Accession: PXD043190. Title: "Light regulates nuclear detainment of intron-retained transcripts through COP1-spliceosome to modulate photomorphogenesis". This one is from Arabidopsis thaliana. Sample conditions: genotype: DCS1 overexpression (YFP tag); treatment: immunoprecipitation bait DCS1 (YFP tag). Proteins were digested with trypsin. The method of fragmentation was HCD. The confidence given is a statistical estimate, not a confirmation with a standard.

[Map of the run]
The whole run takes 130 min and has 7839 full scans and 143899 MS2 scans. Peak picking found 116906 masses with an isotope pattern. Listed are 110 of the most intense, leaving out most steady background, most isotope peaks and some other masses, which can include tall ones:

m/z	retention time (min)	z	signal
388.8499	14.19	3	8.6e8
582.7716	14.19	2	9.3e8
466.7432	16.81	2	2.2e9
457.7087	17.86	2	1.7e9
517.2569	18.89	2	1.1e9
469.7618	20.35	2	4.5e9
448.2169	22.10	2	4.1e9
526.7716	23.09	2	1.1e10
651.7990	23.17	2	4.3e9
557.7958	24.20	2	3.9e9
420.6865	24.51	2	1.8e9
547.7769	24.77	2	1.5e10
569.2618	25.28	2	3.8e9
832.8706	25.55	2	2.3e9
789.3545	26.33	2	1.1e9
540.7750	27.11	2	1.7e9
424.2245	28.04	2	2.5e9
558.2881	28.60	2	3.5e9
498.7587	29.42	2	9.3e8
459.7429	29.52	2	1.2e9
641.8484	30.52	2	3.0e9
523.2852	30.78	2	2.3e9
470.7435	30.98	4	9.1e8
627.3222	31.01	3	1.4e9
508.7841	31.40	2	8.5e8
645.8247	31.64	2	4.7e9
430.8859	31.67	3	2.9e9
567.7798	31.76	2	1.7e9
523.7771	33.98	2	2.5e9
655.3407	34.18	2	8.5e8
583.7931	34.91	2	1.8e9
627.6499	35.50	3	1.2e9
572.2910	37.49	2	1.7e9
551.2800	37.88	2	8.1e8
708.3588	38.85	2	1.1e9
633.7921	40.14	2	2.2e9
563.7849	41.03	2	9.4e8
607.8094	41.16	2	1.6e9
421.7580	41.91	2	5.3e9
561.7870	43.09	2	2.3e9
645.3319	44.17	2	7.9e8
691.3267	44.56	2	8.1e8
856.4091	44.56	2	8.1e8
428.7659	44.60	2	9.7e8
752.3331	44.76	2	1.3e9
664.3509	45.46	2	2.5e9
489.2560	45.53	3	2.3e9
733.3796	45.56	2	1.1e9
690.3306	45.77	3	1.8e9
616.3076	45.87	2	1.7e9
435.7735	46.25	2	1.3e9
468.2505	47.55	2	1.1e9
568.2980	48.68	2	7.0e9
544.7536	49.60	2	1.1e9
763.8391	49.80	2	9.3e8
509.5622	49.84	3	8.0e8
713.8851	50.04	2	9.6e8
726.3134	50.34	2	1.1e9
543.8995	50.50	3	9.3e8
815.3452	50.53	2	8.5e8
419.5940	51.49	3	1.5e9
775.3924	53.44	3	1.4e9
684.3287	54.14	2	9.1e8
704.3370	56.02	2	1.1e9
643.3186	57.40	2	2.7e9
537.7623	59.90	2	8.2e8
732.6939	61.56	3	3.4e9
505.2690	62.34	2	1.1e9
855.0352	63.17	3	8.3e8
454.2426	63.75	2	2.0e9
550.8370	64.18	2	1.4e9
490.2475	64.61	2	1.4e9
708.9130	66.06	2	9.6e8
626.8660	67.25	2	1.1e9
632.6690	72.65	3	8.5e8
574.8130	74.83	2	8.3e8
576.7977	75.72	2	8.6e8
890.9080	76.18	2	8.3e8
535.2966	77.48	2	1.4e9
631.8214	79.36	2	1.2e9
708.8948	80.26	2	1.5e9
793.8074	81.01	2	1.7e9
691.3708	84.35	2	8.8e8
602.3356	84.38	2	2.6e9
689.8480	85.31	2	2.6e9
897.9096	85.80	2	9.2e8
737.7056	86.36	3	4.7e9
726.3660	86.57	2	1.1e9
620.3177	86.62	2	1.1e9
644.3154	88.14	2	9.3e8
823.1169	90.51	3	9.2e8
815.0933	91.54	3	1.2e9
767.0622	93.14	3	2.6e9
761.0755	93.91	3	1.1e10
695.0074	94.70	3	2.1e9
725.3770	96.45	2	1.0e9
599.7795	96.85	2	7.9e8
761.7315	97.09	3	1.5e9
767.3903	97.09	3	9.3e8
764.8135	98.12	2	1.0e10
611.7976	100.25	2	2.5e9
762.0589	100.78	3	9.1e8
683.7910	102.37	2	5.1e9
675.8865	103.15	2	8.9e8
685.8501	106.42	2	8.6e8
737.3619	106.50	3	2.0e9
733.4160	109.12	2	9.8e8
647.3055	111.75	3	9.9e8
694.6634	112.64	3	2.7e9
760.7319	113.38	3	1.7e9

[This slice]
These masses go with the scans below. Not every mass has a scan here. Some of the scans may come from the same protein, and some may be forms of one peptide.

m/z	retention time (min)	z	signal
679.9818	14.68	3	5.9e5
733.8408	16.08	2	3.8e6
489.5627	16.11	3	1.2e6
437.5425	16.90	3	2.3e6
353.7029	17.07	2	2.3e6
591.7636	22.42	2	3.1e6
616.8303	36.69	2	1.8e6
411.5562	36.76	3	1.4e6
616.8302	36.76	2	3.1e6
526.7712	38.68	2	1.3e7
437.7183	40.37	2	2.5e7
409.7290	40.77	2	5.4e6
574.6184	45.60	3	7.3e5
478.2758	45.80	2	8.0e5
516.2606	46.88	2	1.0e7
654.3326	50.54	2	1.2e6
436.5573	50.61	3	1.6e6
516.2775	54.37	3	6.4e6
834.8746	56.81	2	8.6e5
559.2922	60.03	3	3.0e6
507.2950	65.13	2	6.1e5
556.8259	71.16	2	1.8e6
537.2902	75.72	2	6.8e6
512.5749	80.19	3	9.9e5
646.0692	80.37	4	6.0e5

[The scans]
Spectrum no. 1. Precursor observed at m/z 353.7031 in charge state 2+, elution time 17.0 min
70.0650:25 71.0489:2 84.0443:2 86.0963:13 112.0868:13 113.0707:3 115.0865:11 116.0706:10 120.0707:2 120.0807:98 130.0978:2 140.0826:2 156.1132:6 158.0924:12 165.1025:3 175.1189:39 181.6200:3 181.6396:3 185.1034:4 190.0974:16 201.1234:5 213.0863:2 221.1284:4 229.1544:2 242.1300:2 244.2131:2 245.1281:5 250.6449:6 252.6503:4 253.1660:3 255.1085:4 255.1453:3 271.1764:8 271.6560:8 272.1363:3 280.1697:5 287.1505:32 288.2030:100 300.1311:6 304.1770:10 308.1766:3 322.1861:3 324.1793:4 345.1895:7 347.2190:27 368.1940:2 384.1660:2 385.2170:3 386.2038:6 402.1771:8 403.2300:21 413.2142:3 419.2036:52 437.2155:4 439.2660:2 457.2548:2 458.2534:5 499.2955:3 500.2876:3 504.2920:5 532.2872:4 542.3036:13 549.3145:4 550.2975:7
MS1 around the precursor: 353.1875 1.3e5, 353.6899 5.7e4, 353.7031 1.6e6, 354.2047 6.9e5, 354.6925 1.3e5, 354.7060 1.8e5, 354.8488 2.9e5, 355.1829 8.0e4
Peak labels: no assignments
Leading candidate: not identified

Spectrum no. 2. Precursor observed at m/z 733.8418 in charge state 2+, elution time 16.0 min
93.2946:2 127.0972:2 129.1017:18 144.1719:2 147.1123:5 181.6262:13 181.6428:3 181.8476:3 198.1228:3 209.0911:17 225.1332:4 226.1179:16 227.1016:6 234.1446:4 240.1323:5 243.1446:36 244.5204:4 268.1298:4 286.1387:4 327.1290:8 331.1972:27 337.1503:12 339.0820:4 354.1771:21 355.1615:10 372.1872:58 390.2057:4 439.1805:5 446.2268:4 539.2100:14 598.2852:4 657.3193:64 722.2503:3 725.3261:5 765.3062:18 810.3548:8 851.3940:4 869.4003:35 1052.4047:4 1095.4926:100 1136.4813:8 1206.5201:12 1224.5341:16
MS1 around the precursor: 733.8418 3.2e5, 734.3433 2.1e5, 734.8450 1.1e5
Peak labels: y1-H2O+ at 129.1017 | y1+ at 147.1123 | int(EP-H2O) at 209.0911 | b2-H2O+ at 225.1332 | b2-NH3+ at 226.1179 | int(EP) at 227.1016 | y2+ at 234.1446 | b2+ at 243.1446 | int(DPN) at 327.1290 | y3+ at 331.1972 | b3-H2O+ at 354.1771 | b3-NH3+ at 355.1615 | b3+ at 372.1872 | int(PEPD) at 439.1805 | y4+ at 446.2268 | int(PDPND) at 539.2100 | b5+ at 598.2852 | y6+ at 657.3193 | p-NH3++ at 725.3261 | b7+ at 810.3548 | y8-H2O+ at 851.3940 | y8+ at 869.4003 | y10+ at 1095.4926 | b10+ at 1136.4813 | y11-H2O+ at 1206.5201 | y11+ at 1224.5341
Leading candidate: NKEPEPDPNDPSK
ID confidence: near certain
Competing matches: none found

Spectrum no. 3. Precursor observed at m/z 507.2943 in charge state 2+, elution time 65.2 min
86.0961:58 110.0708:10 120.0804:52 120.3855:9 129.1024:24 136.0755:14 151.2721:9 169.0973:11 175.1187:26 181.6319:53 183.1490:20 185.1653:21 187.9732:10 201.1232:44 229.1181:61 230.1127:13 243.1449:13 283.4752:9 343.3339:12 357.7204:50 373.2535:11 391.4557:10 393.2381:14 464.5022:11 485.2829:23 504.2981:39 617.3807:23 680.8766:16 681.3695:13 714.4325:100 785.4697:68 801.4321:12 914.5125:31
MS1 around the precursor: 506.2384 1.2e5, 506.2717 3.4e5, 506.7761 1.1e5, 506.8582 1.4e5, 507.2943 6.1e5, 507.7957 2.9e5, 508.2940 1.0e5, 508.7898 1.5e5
Peak labels: imm. L/I at 86.0961 | int(AP) at 169.0973 | y1+ at 175.1187 | a2+ at 201.1232 | b2+ at 229.1181 | y6++ at 357.7204 | y3+ at 373.2535 | y7++ at 393.2381 | y4+ at 504.2981 | y5+ at 617.3807 | y6+ at 714.4325 | y7+ at 785.4697 | y8+ at 914.5125
Leading candidate: VEAPIMVVR
ID confidence: near certain
Competing matches: none found

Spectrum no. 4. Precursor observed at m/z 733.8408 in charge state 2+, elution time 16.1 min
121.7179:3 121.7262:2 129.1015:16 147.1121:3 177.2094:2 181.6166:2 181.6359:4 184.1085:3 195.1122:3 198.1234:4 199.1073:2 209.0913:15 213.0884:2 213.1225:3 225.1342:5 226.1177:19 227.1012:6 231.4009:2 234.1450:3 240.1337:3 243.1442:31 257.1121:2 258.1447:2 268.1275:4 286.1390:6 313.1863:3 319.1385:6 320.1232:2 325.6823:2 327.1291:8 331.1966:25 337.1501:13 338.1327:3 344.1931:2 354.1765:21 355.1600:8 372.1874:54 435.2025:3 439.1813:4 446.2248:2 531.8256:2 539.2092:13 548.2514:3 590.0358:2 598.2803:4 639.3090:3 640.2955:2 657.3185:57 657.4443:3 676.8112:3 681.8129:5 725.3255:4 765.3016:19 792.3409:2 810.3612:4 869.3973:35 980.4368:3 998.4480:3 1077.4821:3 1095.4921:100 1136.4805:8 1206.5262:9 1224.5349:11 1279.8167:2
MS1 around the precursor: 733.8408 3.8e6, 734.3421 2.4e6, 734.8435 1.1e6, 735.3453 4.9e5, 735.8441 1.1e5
The same precursor as scan 2 and at about the same time. Shared peaks include that scan's y1+, y2+, y3+, y4+, y6+, y8+, y10+ and y11+.
Peak labels: y1-H2O+ at 129.1015 | y1+ at 147.1121 | int(EP-CO) at 199.1073 | int(EP-H2O) at 209.0913 | int(PD) at 213.0884 | b2-H2O+ at 225.1342 | b2-NH3+ at 226.1177 | int(EP) at 227.1012 | y2+ at 234.1450 | int(KE-H2O) at 240.1337 | b2+ at 243.1442 | int(KE) at 258.1447 | y3-H2O+ at 313.1863 | int(DPN) at 327.1291 | y3+ at 331.1966 | a3+ at 344.1931 | b3-H2O+ at 354.1765 | b3-NH3+ at 355.1600 | b3+ at 372.1874 | y8++ at 435.2025 | int(PEPD) at 439.1813 | y4+ at 446.2248 | int(PDPND) at 539.2092 | y10++ at 548.2514 | b5+ at 598.2803 | y6-H2O+ at 639.3090 | y6-NH3+ at 640.2955 | y6+ at 657.3185 | y12++ at 676.8112 | p-NH3++ at 725.3255 | b7-H2O+ at 792.3409 | b7+ at 810.3612 | y8+ at 869.3973 | y9-H2O+ at 980.4368 | y9+ at 998.4480 | y10-H2O+ at 1077.4821 | y10+ at 1095.4921 | b10+ at 1136.4805 | y11-H2O+ at 1206.5262 | y11+ at 1224.5349
Leading candidate: NKEPEPDPNDPSK
ID confidence: near certain
Competing matches: none found

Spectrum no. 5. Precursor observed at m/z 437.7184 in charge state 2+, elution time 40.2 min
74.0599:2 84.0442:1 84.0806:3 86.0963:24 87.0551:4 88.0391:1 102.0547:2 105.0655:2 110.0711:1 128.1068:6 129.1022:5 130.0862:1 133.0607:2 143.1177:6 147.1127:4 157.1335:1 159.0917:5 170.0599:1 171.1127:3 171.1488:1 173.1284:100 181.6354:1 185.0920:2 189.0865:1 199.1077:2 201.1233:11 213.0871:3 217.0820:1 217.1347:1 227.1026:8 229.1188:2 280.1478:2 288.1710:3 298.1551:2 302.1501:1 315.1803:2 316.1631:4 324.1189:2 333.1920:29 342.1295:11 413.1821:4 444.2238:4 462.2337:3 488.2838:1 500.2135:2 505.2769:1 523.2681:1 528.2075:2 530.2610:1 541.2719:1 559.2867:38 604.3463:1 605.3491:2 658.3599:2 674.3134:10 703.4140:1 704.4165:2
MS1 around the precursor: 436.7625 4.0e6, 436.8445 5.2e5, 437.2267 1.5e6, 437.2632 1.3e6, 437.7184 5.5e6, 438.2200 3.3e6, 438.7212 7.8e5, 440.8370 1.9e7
Peak labels: imm. E-H2O at 84.0442 | imm. K-NH3 at 84.0806 | imm. L/I at 86.0963 | imm. D at 88.0391 | imm. E at 102.0547 | y1-H2O+ at 129.1022 | y1-NH3+ at 130.0862 | y1+ at 147.1127 | imm. W at 159.0917 | a2+ at 173.1284 | b2+ at 201.1233 | int(LD) at 229.1188 | y4++ at 280.1478 | int(EWP) at 413.1821 | int(DEWP) at 528.2075 | y4-H2O+ at 541.2719 | y4+ at 559.2867 | y5+ at 674.3134
Leading candidate: SLDEWPK
ID confidence: long shot
Competing matches: SLDEPWK, long shot

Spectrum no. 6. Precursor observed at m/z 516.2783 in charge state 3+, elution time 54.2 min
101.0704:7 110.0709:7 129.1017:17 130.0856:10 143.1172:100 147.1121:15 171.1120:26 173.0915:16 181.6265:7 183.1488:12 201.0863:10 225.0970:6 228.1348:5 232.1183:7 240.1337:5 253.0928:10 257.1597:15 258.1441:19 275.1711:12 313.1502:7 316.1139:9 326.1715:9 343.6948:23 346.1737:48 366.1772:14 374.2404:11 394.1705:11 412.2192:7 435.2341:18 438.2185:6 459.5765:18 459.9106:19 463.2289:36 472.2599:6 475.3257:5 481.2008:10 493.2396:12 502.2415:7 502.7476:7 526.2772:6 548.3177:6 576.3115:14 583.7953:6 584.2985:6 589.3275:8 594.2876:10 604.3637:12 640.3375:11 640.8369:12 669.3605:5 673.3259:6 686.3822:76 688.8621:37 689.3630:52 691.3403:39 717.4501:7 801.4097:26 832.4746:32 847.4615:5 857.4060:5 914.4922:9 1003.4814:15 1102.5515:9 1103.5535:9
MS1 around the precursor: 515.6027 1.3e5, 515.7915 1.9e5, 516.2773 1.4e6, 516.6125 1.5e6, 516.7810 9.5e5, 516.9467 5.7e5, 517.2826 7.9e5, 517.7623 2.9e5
Peak labels: imm. Q at 101.0704 | imm. H at 110.0709 | y1-H2O+ at 129.1017 | y1-NH3+ at 130.0856 | a2+ at 143.1172 | y1+ at 147.1121 | b2+ at 171.1120 | int(DH-CO) at 225.0970 | int(QV) at 228.1348 | int(DH) at 253.0928 | y2-H2O+ at 257.1597 | y2-NH3+ at 258.1441 | y2+ at 275.1711 | int(PSQ) at 313.1502 | int(PLD) at 326.1715 | y6++ at 343.6948 | int(LDH) at 366.1772 | y3+ at 374.2404 | int(PSQV) at 412.2192 | y12+++ at 459.5765 | y12+++ M+1 at 459.9106 | int(PLDH) at 463.2289 | int(DHID) at 481.2008 | y9++ at 526.2772 | int(PLDHI) at 576.3115 | y10++ at 583.7953 | y10++ M+1 at 584.2985 | y5+ at 589.3275 | y11++ at 640.3375 | y11++ M+1 at 640.8369 | y6-NH3+ at 669.3605 | y6+ at 686.3822 | y12++ at 688.8621 | y12++ M+1 at 689.3630 | int(PLDHID) at 691.3403 | y7+ at 801.4097 | y8+ at 914.4922
Leading candidate: AVPLDHIDPSQVQK
ID confidence: near certain
Competing matches: none found

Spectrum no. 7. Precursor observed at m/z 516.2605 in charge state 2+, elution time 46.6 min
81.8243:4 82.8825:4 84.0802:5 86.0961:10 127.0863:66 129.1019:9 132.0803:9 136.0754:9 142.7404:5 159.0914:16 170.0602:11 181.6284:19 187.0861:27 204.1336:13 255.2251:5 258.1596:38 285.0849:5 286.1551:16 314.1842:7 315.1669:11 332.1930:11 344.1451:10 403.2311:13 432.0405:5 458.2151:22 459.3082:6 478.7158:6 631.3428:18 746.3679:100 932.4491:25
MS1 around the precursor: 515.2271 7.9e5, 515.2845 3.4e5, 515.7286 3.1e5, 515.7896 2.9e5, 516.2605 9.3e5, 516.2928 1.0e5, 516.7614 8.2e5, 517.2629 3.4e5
Peak labels: imm. K-NH3 at 84.0802 | imm. L/I at 86.0961 | y1-H2O+ at 129.1019 | imm. W at 159.0914 | y2+ at 204.1336 | a2+ at 258.1596 | b2+ at 286.1551 | y3-H2O+ at 314.1842 | y3-NH3+ at 315.1669 | y3+ at 332.1930 | int(DDL) at 344.1451 | y4+ at 403.2311 | y8-NH3++ at 458.2151 | y6+ at 631.3428 | y7+ at 746.3679 | y8+ at 932.4491
Leading candidate: VWDDLAQGK
ID confidence: near certain
Competing matches: none found

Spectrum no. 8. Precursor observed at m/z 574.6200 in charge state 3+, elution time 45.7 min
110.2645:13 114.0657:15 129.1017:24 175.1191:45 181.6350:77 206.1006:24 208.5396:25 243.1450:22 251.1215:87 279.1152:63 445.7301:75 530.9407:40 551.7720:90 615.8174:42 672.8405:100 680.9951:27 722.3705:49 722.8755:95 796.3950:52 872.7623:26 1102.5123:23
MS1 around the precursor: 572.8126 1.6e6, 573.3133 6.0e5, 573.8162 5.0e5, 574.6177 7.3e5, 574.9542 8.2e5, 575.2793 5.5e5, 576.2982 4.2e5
Peak labels: y1+ at 175.1191 | int(NK) at 243.1450 | a2+ at 251.1215 | b2+ at 279.1152 | y7++ at 445.7301 | y13+++ at 530.9407 | y9++ at 551.7720 | y10++ at 615.8174 | y11++ at 672.8405 | y12++ at 722.3705 | y9+ at 1102.5123
Leading candidate: MFVNKPDGMIREER
ID confidence: very likely
Competing matches: none found

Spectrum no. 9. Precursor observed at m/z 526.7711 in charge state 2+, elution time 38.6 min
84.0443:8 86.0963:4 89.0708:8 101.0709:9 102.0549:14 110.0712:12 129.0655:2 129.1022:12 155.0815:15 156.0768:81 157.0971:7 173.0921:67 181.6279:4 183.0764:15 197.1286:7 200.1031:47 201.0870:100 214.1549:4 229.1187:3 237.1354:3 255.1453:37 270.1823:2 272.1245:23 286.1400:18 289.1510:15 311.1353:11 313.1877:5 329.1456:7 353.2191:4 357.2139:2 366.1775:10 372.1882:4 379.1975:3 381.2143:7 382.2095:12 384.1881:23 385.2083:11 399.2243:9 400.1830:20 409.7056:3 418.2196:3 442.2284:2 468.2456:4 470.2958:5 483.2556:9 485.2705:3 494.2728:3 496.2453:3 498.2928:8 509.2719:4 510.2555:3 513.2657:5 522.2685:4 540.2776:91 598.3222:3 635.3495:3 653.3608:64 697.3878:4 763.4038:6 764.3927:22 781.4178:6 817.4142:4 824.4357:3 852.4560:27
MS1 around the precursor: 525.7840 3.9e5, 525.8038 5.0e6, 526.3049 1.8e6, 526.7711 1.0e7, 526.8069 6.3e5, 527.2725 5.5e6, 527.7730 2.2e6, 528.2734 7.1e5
Peak labels: imm. E-H2O at 84.0443 | imm. L/I at 86.0963 | imm. Q at 101.0709 | imm. E at 102.0549 | imm. H at 110.0712 | int(GV-CO) at 129.1022 | y1+ at 156.0768 | int(GV) at 157.0971 | a2+ at 173.0921 | b2-H2O+ at 183.0764 | int(AQ) at 200.1031 | b2+ at 201.0870 | int(VE) at 229.1187 | y2-H2O+ at 237.1354 | y2+ at 255.1453 | int(IGV) at 270.1823 | b3+ at 272.1245 | int(GVE) at 286.1400 | int(EAQ-H2O) at 311.1353 | int(AQI) at 313.1877 | int(EAQ) at 329.1456 | y3-H2O+ at 366.1775 | a4+ at 372.1882 | y7-H2O++ at 382.2095 | y3+ at 384.1881 | int(GVEV) at 385.2083 | int(IGVE) at 399.2243 | b4+ at 400.1830 | y8-NH3++ at 418.2196 | int(EAQI) at 442.2284 | y4+ at 483.2556 | a5+ at 485.2705 | b5-NH3+ at 496.2453 | b5+ at 513.2657 | y5-H2O+ at 522.2685 | y5+ at 540.2776 | y6-H2O+ at 635.3495 | y6+ at 653.3608 | y7-H2O+ at 763.4038 | y7-NH3+ at 764.3927 | y7+ at 781.4178 | y8+ at 852.4560
Leading candidate: AEAQIGVEVH
ID confidence: near certain
Competing matches: none found

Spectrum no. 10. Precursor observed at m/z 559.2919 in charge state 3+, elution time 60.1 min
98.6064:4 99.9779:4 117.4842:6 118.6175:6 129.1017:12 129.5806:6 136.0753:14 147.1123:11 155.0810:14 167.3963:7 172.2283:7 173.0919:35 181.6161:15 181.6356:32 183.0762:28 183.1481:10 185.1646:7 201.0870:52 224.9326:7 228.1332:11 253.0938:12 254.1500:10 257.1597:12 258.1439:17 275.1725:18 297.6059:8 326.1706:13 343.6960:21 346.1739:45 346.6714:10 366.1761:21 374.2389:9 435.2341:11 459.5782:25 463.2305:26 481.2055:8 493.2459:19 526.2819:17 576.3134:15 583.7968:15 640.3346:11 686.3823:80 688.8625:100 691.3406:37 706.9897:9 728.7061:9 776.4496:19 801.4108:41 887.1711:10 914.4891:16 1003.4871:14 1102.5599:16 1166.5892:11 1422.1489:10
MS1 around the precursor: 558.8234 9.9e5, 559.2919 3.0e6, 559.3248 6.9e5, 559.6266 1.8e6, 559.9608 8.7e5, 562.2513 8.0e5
Against scan 6, this peptide measures about 129.04 Da heavier. Recurring here: scan 6's y6++, y7+, y8+, y9++, y10++, y11++, y12++ and y12+++.
Peak labels: y1-H2O+ at 129.1017 | y1+ at 147.1123 | a2+ at 173.0919 | b2-H2O+ at 183.0762 | b2+ at 201.0870 | int(QV) at 228.1332 | int(DH) at 253.0938 | y2-H2O+ at 257.1597 | y2-NH3+ at 258.1439 | y2+ at 275.1725 | int(PLD) at 326.1706 | y6++ at 343.6960 | int(LDH) at 366.1761 | y3+ at 374.2389 | y12+++ at 459.5782 | int(PLDH) at 463.2305 | int(DHID) at 481.2055 | y9++ at 526.2819 | int(PLDHI) at 576.3134 | y10++ at 583.7968 | y11++ at 640.3346 | y6+ at 686.3823 | y12++ at 688.8625 | int(PLDHID) at 691.3406 | y7+ at 801.4108 | y8+ at 914.4891 | y10+ at 1166.5892
Leading candidate: EAVPLDHIDPSQVQK
ID confidence: near certain
Competing matches: none found

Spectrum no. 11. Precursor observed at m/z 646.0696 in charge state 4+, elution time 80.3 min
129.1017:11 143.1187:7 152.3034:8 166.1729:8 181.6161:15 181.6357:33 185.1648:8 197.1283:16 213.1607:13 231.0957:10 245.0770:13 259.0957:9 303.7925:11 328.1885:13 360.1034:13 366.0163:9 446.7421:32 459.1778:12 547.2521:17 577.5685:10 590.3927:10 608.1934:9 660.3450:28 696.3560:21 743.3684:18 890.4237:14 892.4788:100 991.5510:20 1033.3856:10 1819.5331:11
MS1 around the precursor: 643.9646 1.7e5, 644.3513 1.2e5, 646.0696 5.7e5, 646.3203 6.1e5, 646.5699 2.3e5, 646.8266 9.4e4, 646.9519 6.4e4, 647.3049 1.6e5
Peak labels: y1-H2O+ at 129.1017 | int(VL-CO) at 185.1648 | int(VP) at 197.1283 | int(VL) at 213.1607 | int(TE) at 231.0957 | int(ED) at 245.0770 | int(DVL) at 328.1885 | int(DED) at 360.1034 | y7++ at 446.7421 | b5+ at 547.2521 | b6+ at 660.3450 | y5+ at 696.3560 | b7-H2O+ at 743.3684 | b8+ at 890.4237 | y7+ at 892.4788 | y8+ at 991.5510
Leading candidate: KTEMGLTEEDEDVLVPVYKEEK
ID confidence: very likely
Competing matches: none found

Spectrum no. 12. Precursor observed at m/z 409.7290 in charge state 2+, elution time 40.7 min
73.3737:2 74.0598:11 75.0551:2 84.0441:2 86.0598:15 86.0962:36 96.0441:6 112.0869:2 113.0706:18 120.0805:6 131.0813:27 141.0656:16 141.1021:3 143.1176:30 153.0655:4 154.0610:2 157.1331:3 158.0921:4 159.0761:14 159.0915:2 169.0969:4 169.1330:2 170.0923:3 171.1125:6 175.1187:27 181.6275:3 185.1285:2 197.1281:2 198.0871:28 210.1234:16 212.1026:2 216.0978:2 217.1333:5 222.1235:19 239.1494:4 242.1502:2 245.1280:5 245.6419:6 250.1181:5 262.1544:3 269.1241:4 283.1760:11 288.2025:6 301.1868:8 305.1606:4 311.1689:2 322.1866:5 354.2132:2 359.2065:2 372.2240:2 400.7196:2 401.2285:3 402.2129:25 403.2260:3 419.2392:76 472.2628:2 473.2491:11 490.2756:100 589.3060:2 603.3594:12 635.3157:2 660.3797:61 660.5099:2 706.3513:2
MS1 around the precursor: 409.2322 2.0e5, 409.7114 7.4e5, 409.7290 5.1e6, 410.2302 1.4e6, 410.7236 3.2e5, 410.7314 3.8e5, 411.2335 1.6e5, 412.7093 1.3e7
Peak labels: imm. Q-NH3 at 84.0441 | imm. L/I at 86.0962 | imm. R-NH3 at 112.0869 | imm. F at 120.0805 | int(AP-CO) at 141.1021 | int(LA-CO) at 157.1331 | y1-NH3+ at 158.0921 | int(AP) at 169.0969 | y1+ at 175.1187 | int(LA) at 185.1285 | b2-H2O+ at 198.0871 | b2+ at 216.0978 | int(PF-CO) at 217.1333 | int(PF) at 245.1280 | y4++ at 245.6419 | a3+ at 301.1868 | y2-NH3+ at 305.1606 | b3-H2O+ at 311.1689 | y2+ at 322.1866 | p-H2O++ at 400.7196 | y3-H2O+ at 401.2285 | y3-NH3+ at 402.2129 | y3+ at 419.2392 | y4-H2O+ at 472.2628 | y4-NH3+ at 473.2491 | y4+ at 490.2756 | y5+ at 603.3594
Leading candidate: QSLAPFR
ID confidence: very likely
Competing matches: none found

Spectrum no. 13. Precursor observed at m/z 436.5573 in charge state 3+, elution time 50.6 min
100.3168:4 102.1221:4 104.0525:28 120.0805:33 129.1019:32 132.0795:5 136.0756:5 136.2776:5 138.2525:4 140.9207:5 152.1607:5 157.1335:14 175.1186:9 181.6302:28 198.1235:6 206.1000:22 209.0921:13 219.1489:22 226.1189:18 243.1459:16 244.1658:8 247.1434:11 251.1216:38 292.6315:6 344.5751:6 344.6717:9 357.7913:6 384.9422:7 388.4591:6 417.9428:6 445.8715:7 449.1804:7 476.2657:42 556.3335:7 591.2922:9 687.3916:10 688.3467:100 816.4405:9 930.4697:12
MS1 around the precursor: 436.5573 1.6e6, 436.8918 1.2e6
Peak labels: imm. M at 104.0525 | imm. F at 120.0805 | y1+ at 175.1186 | int(FV-CO) at 219.1489 | int(NK) at 243.1459 | int(FV) at 247.1434 | a2+ at 251.1216 | y6++ at 344.6717 | y4+ at 476.2657 | y5+ at 591.2922 | y6+ at 688.3467 | y7+ at 816.4405 | y8+ at 930.4697
Leading candidate: MFVNKPDGMIR
ID confidence: near certain
Competing matches: none found

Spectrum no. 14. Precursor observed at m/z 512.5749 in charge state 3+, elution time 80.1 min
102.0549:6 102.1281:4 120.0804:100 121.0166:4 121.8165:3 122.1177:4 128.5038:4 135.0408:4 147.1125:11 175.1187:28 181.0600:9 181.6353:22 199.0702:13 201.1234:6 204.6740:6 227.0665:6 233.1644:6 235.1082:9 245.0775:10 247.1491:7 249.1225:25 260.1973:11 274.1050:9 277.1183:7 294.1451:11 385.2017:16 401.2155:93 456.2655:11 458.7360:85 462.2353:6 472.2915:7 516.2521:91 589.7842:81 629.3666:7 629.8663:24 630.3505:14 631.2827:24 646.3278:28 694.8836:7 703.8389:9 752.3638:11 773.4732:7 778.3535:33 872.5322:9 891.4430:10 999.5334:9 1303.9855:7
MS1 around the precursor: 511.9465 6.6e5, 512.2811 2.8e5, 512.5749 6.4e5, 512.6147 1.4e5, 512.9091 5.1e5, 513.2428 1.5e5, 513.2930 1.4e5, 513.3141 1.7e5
Peak labels: a1+ at 102.0549 | imm. F at 120.0804 | y1+ at 175.1187 | b2-H2O+ at 227.0665 | b2+ at 245.0775 | y6++ at 385.2017 | y3+ at 401.2155 | y7++ at 458.7360 | y8++ at 516.2521 | y9++ at 589.7842 | y10++ at 646.3278 | y11++ at 703.8389 | y6-NH3+ at 752.3638
Leading candidate: EDLFDFPRDPER
ID confidence: near certain
Competing matches: none found

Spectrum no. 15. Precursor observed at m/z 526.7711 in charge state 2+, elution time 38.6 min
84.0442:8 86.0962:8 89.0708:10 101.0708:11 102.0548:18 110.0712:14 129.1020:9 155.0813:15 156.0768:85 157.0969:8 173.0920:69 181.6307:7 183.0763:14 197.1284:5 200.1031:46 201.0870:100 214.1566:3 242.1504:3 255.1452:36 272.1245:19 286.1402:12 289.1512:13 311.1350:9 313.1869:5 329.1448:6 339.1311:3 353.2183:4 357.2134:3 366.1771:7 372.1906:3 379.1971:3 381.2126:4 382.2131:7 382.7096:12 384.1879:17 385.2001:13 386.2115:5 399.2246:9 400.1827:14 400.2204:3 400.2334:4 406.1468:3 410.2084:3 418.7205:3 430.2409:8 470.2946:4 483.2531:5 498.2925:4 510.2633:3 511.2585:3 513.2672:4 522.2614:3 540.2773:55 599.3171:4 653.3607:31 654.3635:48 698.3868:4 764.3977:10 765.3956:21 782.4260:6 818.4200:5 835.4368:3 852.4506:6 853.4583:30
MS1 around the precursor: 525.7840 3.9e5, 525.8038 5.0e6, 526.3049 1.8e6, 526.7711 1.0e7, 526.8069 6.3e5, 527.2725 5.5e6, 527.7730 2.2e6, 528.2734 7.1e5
The same precursor as scan 9 and at about the same time. Recurring here: scan 9's b5+, y1+, y2+, y3+, y4+, y5+, y6+ and y8+.
Peak labels: imm. E-H2O at 84.0442 | imm. L/I at 86.0962 | imm. Q at 101.0708 | imm. E at 102.0548 | imm. H at 110.0712 | int(GV-CO) at 129.1020 | y1+ at 156.0768 | int(GV) at 157.0969 | a2+ at 173.0920 | b2-H2O+ at 183.0763 | int(AQ) at 200.1031 | b2+ at 201.0870 | int(QI-CO) at 214.1566 | int(QI) at 242.1504 | y2+ at 255.1452 | b3+ at 272.1245 | int(GVE) at 286.1402 | int(EAQ-H2O) at 311.1350 | int(AQI) at 313.1869 | int(EAQ) at 329.1448 | y3-H2O+ at 366.1771 | a4+ at 372.1906 | y3+ at 384.1879 | int(IGVE) at 399.2246 | b4+ at 400.1827 | y4+ at 483.2531 | b5+ at 513.2672 | y5-H2O+ at 522.2614 | y5+ at 540.2773 | y6+ at 653.3607 | y7-NH3+ at 764.3977 | y8-NH3+ at 835.4368 | y8+ at 852.4506
Leading candidate: AEAQIGVEVH
ID confidence: near certain
Competing matches: none found

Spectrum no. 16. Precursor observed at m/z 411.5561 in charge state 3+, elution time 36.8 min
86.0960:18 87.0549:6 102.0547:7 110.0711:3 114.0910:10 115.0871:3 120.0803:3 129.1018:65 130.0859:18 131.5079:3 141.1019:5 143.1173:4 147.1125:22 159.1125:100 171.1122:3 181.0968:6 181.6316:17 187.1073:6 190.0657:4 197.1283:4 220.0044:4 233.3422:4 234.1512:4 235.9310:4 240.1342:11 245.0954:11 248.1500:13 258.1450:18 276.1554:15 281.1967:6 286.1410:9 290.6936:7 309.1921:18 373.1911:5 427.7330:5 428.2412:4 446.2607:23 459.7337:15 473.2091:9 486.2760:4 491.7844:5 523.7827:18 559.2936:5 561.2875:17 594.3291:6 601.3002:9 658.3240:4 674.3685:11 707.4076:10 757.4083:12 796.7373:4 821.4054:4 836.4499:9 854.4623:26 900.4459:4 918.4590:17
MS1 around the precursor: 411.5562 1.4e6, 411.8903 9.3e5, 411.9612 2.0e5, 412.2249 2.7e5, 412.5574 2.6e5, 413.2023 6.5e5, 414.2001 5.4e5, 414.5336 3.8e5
Peak labels: imm. L/I at 86.0960 | imm. E at 102.0547 | y1-H2O+ at 129.1018 | y1-NH3+ at 130.0859 | int(GL-CO) at 143.1173 | y1+ at 147.1125 | a2+ at 159.1125 | int(GL) at 171.1122 | b2+ at 187.1073 | int(PM[Oxidation]) at 245.0954 | y2-H2O+ at 258.1450 | y2+ at 276.1554 | int(LDG) at 286.1410 | int(KPM[Oxidation]) at 373.1911 | y8-CH4SO++ at 427.7330 | y4+ at 446.2607 | y8++ at 459.7337 | int(PM[Oxidation]LD) at 473.2091 | int(KPM[Oxidation]L) at 486.2760 | y9-CH4SO++ at 491.7844 | y9++ at 523.7827 | b5+ at 559.2936 | y5+ at 561.2875 | y6+ at 674.3685 | y7-CH4SO+ at 757.4083 | y7+ at 821.4054 | y8-CH4SO+ at 854.4623 | y8-H2O+ at 900.4459 | y8+ at 918.4590
Leading candidate: SVKPM[Oxidation]LDGLEK
ID confidence: near certain
Competing matches: none found

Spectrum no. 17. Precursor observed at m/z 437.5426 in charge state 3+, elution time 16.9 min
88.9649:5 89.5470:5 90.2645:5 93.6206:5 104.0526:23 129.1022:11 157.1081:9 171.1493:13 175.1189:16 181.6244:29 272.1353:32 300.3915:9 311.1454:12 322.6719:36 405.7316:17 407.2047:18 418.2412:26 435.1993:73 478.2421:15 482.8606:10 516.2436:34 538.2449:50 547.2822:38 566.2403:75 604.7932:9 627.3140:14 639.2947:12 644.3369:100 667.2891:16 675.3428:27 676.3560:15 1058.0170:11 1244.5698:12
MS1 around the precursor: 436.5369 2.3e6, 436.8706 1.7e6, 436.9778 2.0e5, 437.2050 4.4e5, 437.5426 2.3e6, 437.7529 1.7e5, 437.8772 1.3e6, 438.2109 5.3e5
Peak labels: imm. M at 104.0526 | y1-H2O+ at 129.1022 | b2+ at 272.1353 | y5++ at 322.6719 | a3+ at 407.2047 | y3+ at 418.2412 | b3+ at 435.1993 | a4+ at 538.2449 | y4+ at 547.2822 | b4+ at 566.2403 | y5-NH3+ at 627.3140 | a5+ at 639.2947 | y5+ at 644.3369 | b5+ at 667.2891
Leading candidate: RDYMTPEDRK
ID confidence: near certain
Competing matches: none found

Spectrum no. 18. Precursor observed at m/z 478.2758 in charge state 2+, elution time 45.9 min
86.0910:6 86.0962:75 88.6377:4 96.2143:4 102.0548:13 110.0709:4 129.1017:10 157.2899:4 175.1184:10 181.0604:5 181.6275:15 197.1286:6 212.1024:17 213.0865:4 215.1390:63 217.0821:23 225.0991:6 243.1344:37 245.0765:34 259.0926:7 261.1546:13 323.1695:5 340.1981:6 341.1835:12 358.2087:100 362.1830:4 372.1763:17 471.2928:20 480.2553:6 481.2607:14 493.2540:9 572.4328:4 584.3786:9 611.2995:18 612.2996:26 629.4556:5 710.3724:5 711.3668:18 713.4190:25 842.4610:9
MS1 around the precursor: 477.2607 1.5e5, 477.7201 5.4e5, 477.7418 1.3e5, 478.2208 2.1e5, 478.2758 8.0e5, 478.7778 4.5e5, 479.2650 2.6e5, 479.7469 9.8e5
Peak labels: imm. L/I at 86.0962 | imm. E at 102.0548 | y1-H2O+ at 129.1017 | int(PN) at 212.1024 | a2+ at 215.1390 | b2+ at 243.1344 | int(EE) at 259.0926 | y2+ at 261.1546 | y3-H2O+ at 340.1981 | y3-NH3+ at 341.1835 | y3+ at 358.2087 | b3+ at 372.1763 | y4+ at 471.2928 | y5+ at 584.3786 | y6+ at 713.4190 | y7+ at 842.4610
Leading candidate: LEEILPNK
ID confidence: near certain
Competing matches: none found

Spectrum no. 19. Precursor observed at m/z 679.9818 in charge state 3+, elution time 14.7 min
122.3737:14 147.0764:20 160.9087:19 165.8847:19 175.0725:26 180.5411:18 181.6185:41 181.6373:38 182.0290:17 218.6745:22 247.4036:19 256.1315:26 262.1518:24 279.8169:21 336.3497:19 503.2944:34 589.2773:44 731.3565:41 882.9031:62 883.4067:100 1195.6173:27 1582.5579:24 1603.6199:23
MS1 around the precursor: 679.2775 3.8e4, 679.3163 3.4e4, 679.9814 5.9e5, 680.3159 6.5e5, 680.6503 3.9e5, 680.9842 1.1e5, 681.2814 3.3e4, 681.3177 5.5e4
Peak labels: a2+ at 147.0764 | b2+ at 175.0725 | b3-H2O+ at 256.1315 | y2+ at 262.1518 | y4+ at 503.2944 | y12++ at 731.3565 | y15++ at 882.9031 | y15++ M+1 at 883.4067
Leading candidate: SSVSSEHEQQQGNHQISR
ID confidence: very likely
Competing matches: none found

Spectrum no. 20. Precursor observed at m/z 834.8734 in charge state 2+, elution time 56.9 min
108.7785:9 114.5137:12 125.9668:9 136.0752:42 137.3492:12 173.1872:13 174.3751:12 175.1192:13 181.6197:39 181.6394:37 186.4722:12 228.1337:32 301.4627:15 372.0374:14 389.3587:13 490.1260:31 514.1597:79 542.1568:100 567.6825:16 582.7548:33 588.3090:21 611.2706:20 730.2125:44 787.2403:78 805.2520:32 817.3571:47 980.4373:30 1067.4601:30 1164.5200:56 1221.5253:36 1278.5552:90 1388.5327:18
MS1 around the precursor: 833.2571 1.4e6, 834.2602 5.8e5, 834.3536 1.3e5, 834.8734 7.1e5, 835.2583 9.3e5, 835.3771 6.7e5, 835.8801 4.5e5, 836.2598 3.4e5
Peak labels: no assignments
Leading candidate: no reliable match

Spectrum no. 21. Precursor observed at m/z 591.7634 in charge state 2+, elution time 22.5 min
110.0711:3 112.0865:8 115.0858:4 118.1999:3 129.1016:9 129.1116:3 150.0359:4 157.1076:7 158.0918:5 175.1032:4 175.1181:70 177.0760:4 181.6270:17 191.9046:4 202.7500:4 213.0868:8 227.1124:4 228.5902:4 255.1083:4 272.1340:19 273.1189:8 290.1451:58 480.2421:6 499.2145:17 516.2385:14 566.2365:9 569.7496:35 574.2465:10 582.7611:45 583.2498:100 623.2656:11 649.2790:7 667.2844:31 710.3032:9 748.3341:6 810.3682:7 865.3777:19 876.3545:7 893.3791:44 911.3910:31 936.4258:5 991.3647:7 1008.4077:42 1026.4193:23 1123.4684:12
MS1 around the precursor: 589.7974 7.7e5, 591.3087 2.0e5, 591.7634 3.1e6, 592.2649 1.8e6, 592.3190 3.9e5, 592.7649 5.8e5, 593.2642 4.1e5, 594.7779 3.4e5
Against scan 17, the neutral mass is about 128.09 Da lighter. The peaks in common include that scan's b2+, b4+ and b5+. Shifted by that mass: that scan's y3+ to 290.1451 (y2+ here), y5+ to 516.2385 (y4+ here).
Peak labels: imm. R-NH3 at 112.0865 | a1+ at 129.1116 | y1-H2O+ at 157.1076 | y1-NH3+ at 158.0918 | y1+ at 175.1181 | b2-NH3+ at 255.1083 | b2+ at 272.1340 | y2-NH3+ at 273.1189 | y2+ at 290.1451 | y4-NH3+ at 499.2145 | y4+ at 516.2385 | b4+ at 566.2365 | p-H2O++ at 582.7611 | p-NH3++ at 583.2498 | b5-H2O+ at 649.2790 | b5+ at 667.2844 | y6+ at 748.3341 | b7-NH3+ at 876.3545 | b7+ at 893.3791 | y7+ at 911.3910 | b8+ at 1008.4077 | y8+ at 1026.4193
Leading candidate: RDYMTPEDR
ID confidence: near certain
Competing matches: none found

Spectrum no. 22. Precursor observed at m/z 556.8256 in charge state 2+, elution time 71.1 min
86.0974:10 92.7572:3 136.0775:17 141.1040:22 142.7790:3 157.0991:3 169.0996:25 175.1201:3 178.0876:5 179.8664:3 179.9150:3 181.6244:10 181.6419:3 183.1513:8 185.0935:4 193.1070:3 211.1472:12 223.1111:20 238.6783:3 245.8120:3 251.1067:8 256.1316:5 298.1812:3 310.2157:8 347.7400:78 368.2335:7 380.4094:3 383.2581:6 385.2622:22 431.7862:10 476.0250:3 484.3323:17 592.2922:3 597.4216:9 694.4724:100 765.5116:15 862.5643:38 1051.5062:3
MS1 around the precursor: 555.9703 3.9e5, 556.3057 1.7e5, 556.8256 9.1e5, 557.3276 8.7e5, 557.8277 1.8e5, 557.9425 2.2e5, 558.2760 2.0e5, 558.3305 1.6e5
Peak labels: imm. L/I at 86.0974 | imm. Y at 136.0775 | int(PA-CO) at 141.1040 | int(SP-CO) at 157.0991 | int(PA) at 169.0996 | y1+ at 175.1201 | int(PL-CO) at 183.1513 | int(SP) at 185.0935 | int(PL) at 211.1472 | a2+ at 223.1111 | b2+ at 251.1067 | int(SPA) at 256.1316 | int(PLV) at 310.2157 | y6++ at 347.7400 | y3-NH3+ at 368.2335 | y7++ at 383.2581 | y3+ at 385.2622 | y8++ at 431.7862 | y4+ at 484.3323 | y5+ at 597.4216 | y6+ at 694.4724 | y7+ at 765.5116 | y8+ at 862.5643
Leading candidate: YSPAPLVPIR
ID confidence: near certain
Competing matches: none found

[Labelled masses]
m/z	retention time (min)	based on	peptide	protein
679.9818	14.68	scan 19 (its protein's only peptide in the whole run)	SSVSSEHEQQQGNHQISR	hypothetical protein (A0A654FW99) (rests on one peptide)
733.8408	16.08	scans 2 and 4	NKEPEPDPNDPSK	TIC100
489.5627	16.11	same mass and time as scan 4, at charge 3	NKEPEPDPNDPSK	TIC100
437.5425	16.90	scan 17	RDYMTPEDRK	TIC100
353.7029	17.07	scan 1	unknown	-
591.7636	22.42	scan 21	RDYMTPEDR	TIC100
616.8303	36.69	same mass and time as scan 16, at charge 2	SVKPM[Oxidation]LDGLEK	TIC100
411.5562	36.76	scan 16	SVKPM[Oxidation]LDGLEK	TIC100
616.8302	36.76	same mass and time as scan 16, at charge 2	SVKPM[Oxidation]LDGLEK	TIC100
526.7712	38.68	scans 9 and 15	AEAQIGVEVH	At5g47030
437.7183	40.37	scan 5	SLDEWPK (only a guess)	MKP1, if the peptide is right
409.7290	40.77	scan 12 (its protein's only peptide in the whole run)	QSLAPFR	IMDH2 (rests on one peptide)
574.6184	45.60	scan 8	MFVNKPDGMIREER	TIC100
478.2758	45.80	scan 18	LEEILPNK	TFCD
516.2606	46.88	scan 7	VWDDLAQGK	TIC100
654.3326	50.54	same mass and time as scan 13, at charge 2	MFVNKPDGMIR	TIC100
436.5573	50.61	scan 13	MFVNKPDGMIR	TIC100
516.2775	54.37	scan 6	AVPLDHIDPSQVQK	At5g47030
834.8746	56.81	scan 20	unknown	-
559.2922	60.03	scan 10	EAVPLDHIDPSQVQK	At5g47030
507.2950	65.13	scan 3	VEAPIMVVR	MKP1
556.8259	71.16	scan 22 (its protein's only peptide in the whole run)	YSPAPLVPIR	KO (rests on one peptide)
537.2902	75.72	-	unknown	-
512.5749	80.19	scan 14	EDLFDFPRDPER	TIC100
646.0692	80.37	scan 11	KTEMGLTEEDEDVLVPVYKEEK	TIC100

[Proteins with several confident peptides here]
- Scans 2, 4, 7, 8, 11, 13, 14, 16, 17 and 21: 9 peptides of Protein TIC 100 (TIC100, Q8LPR8). These scans cover residues 110-121, 223-231, 286-295, 396-409, 491-503, 583-593 and 643-664 of its 871 residues.
- Scans 6, 9, 10 and 15: 3 peptides of ATP synthase subunit delta', mitochondrial (At5g47030, Q96252). These scans cover residues 152-166 and 185-194 of its 203 residues.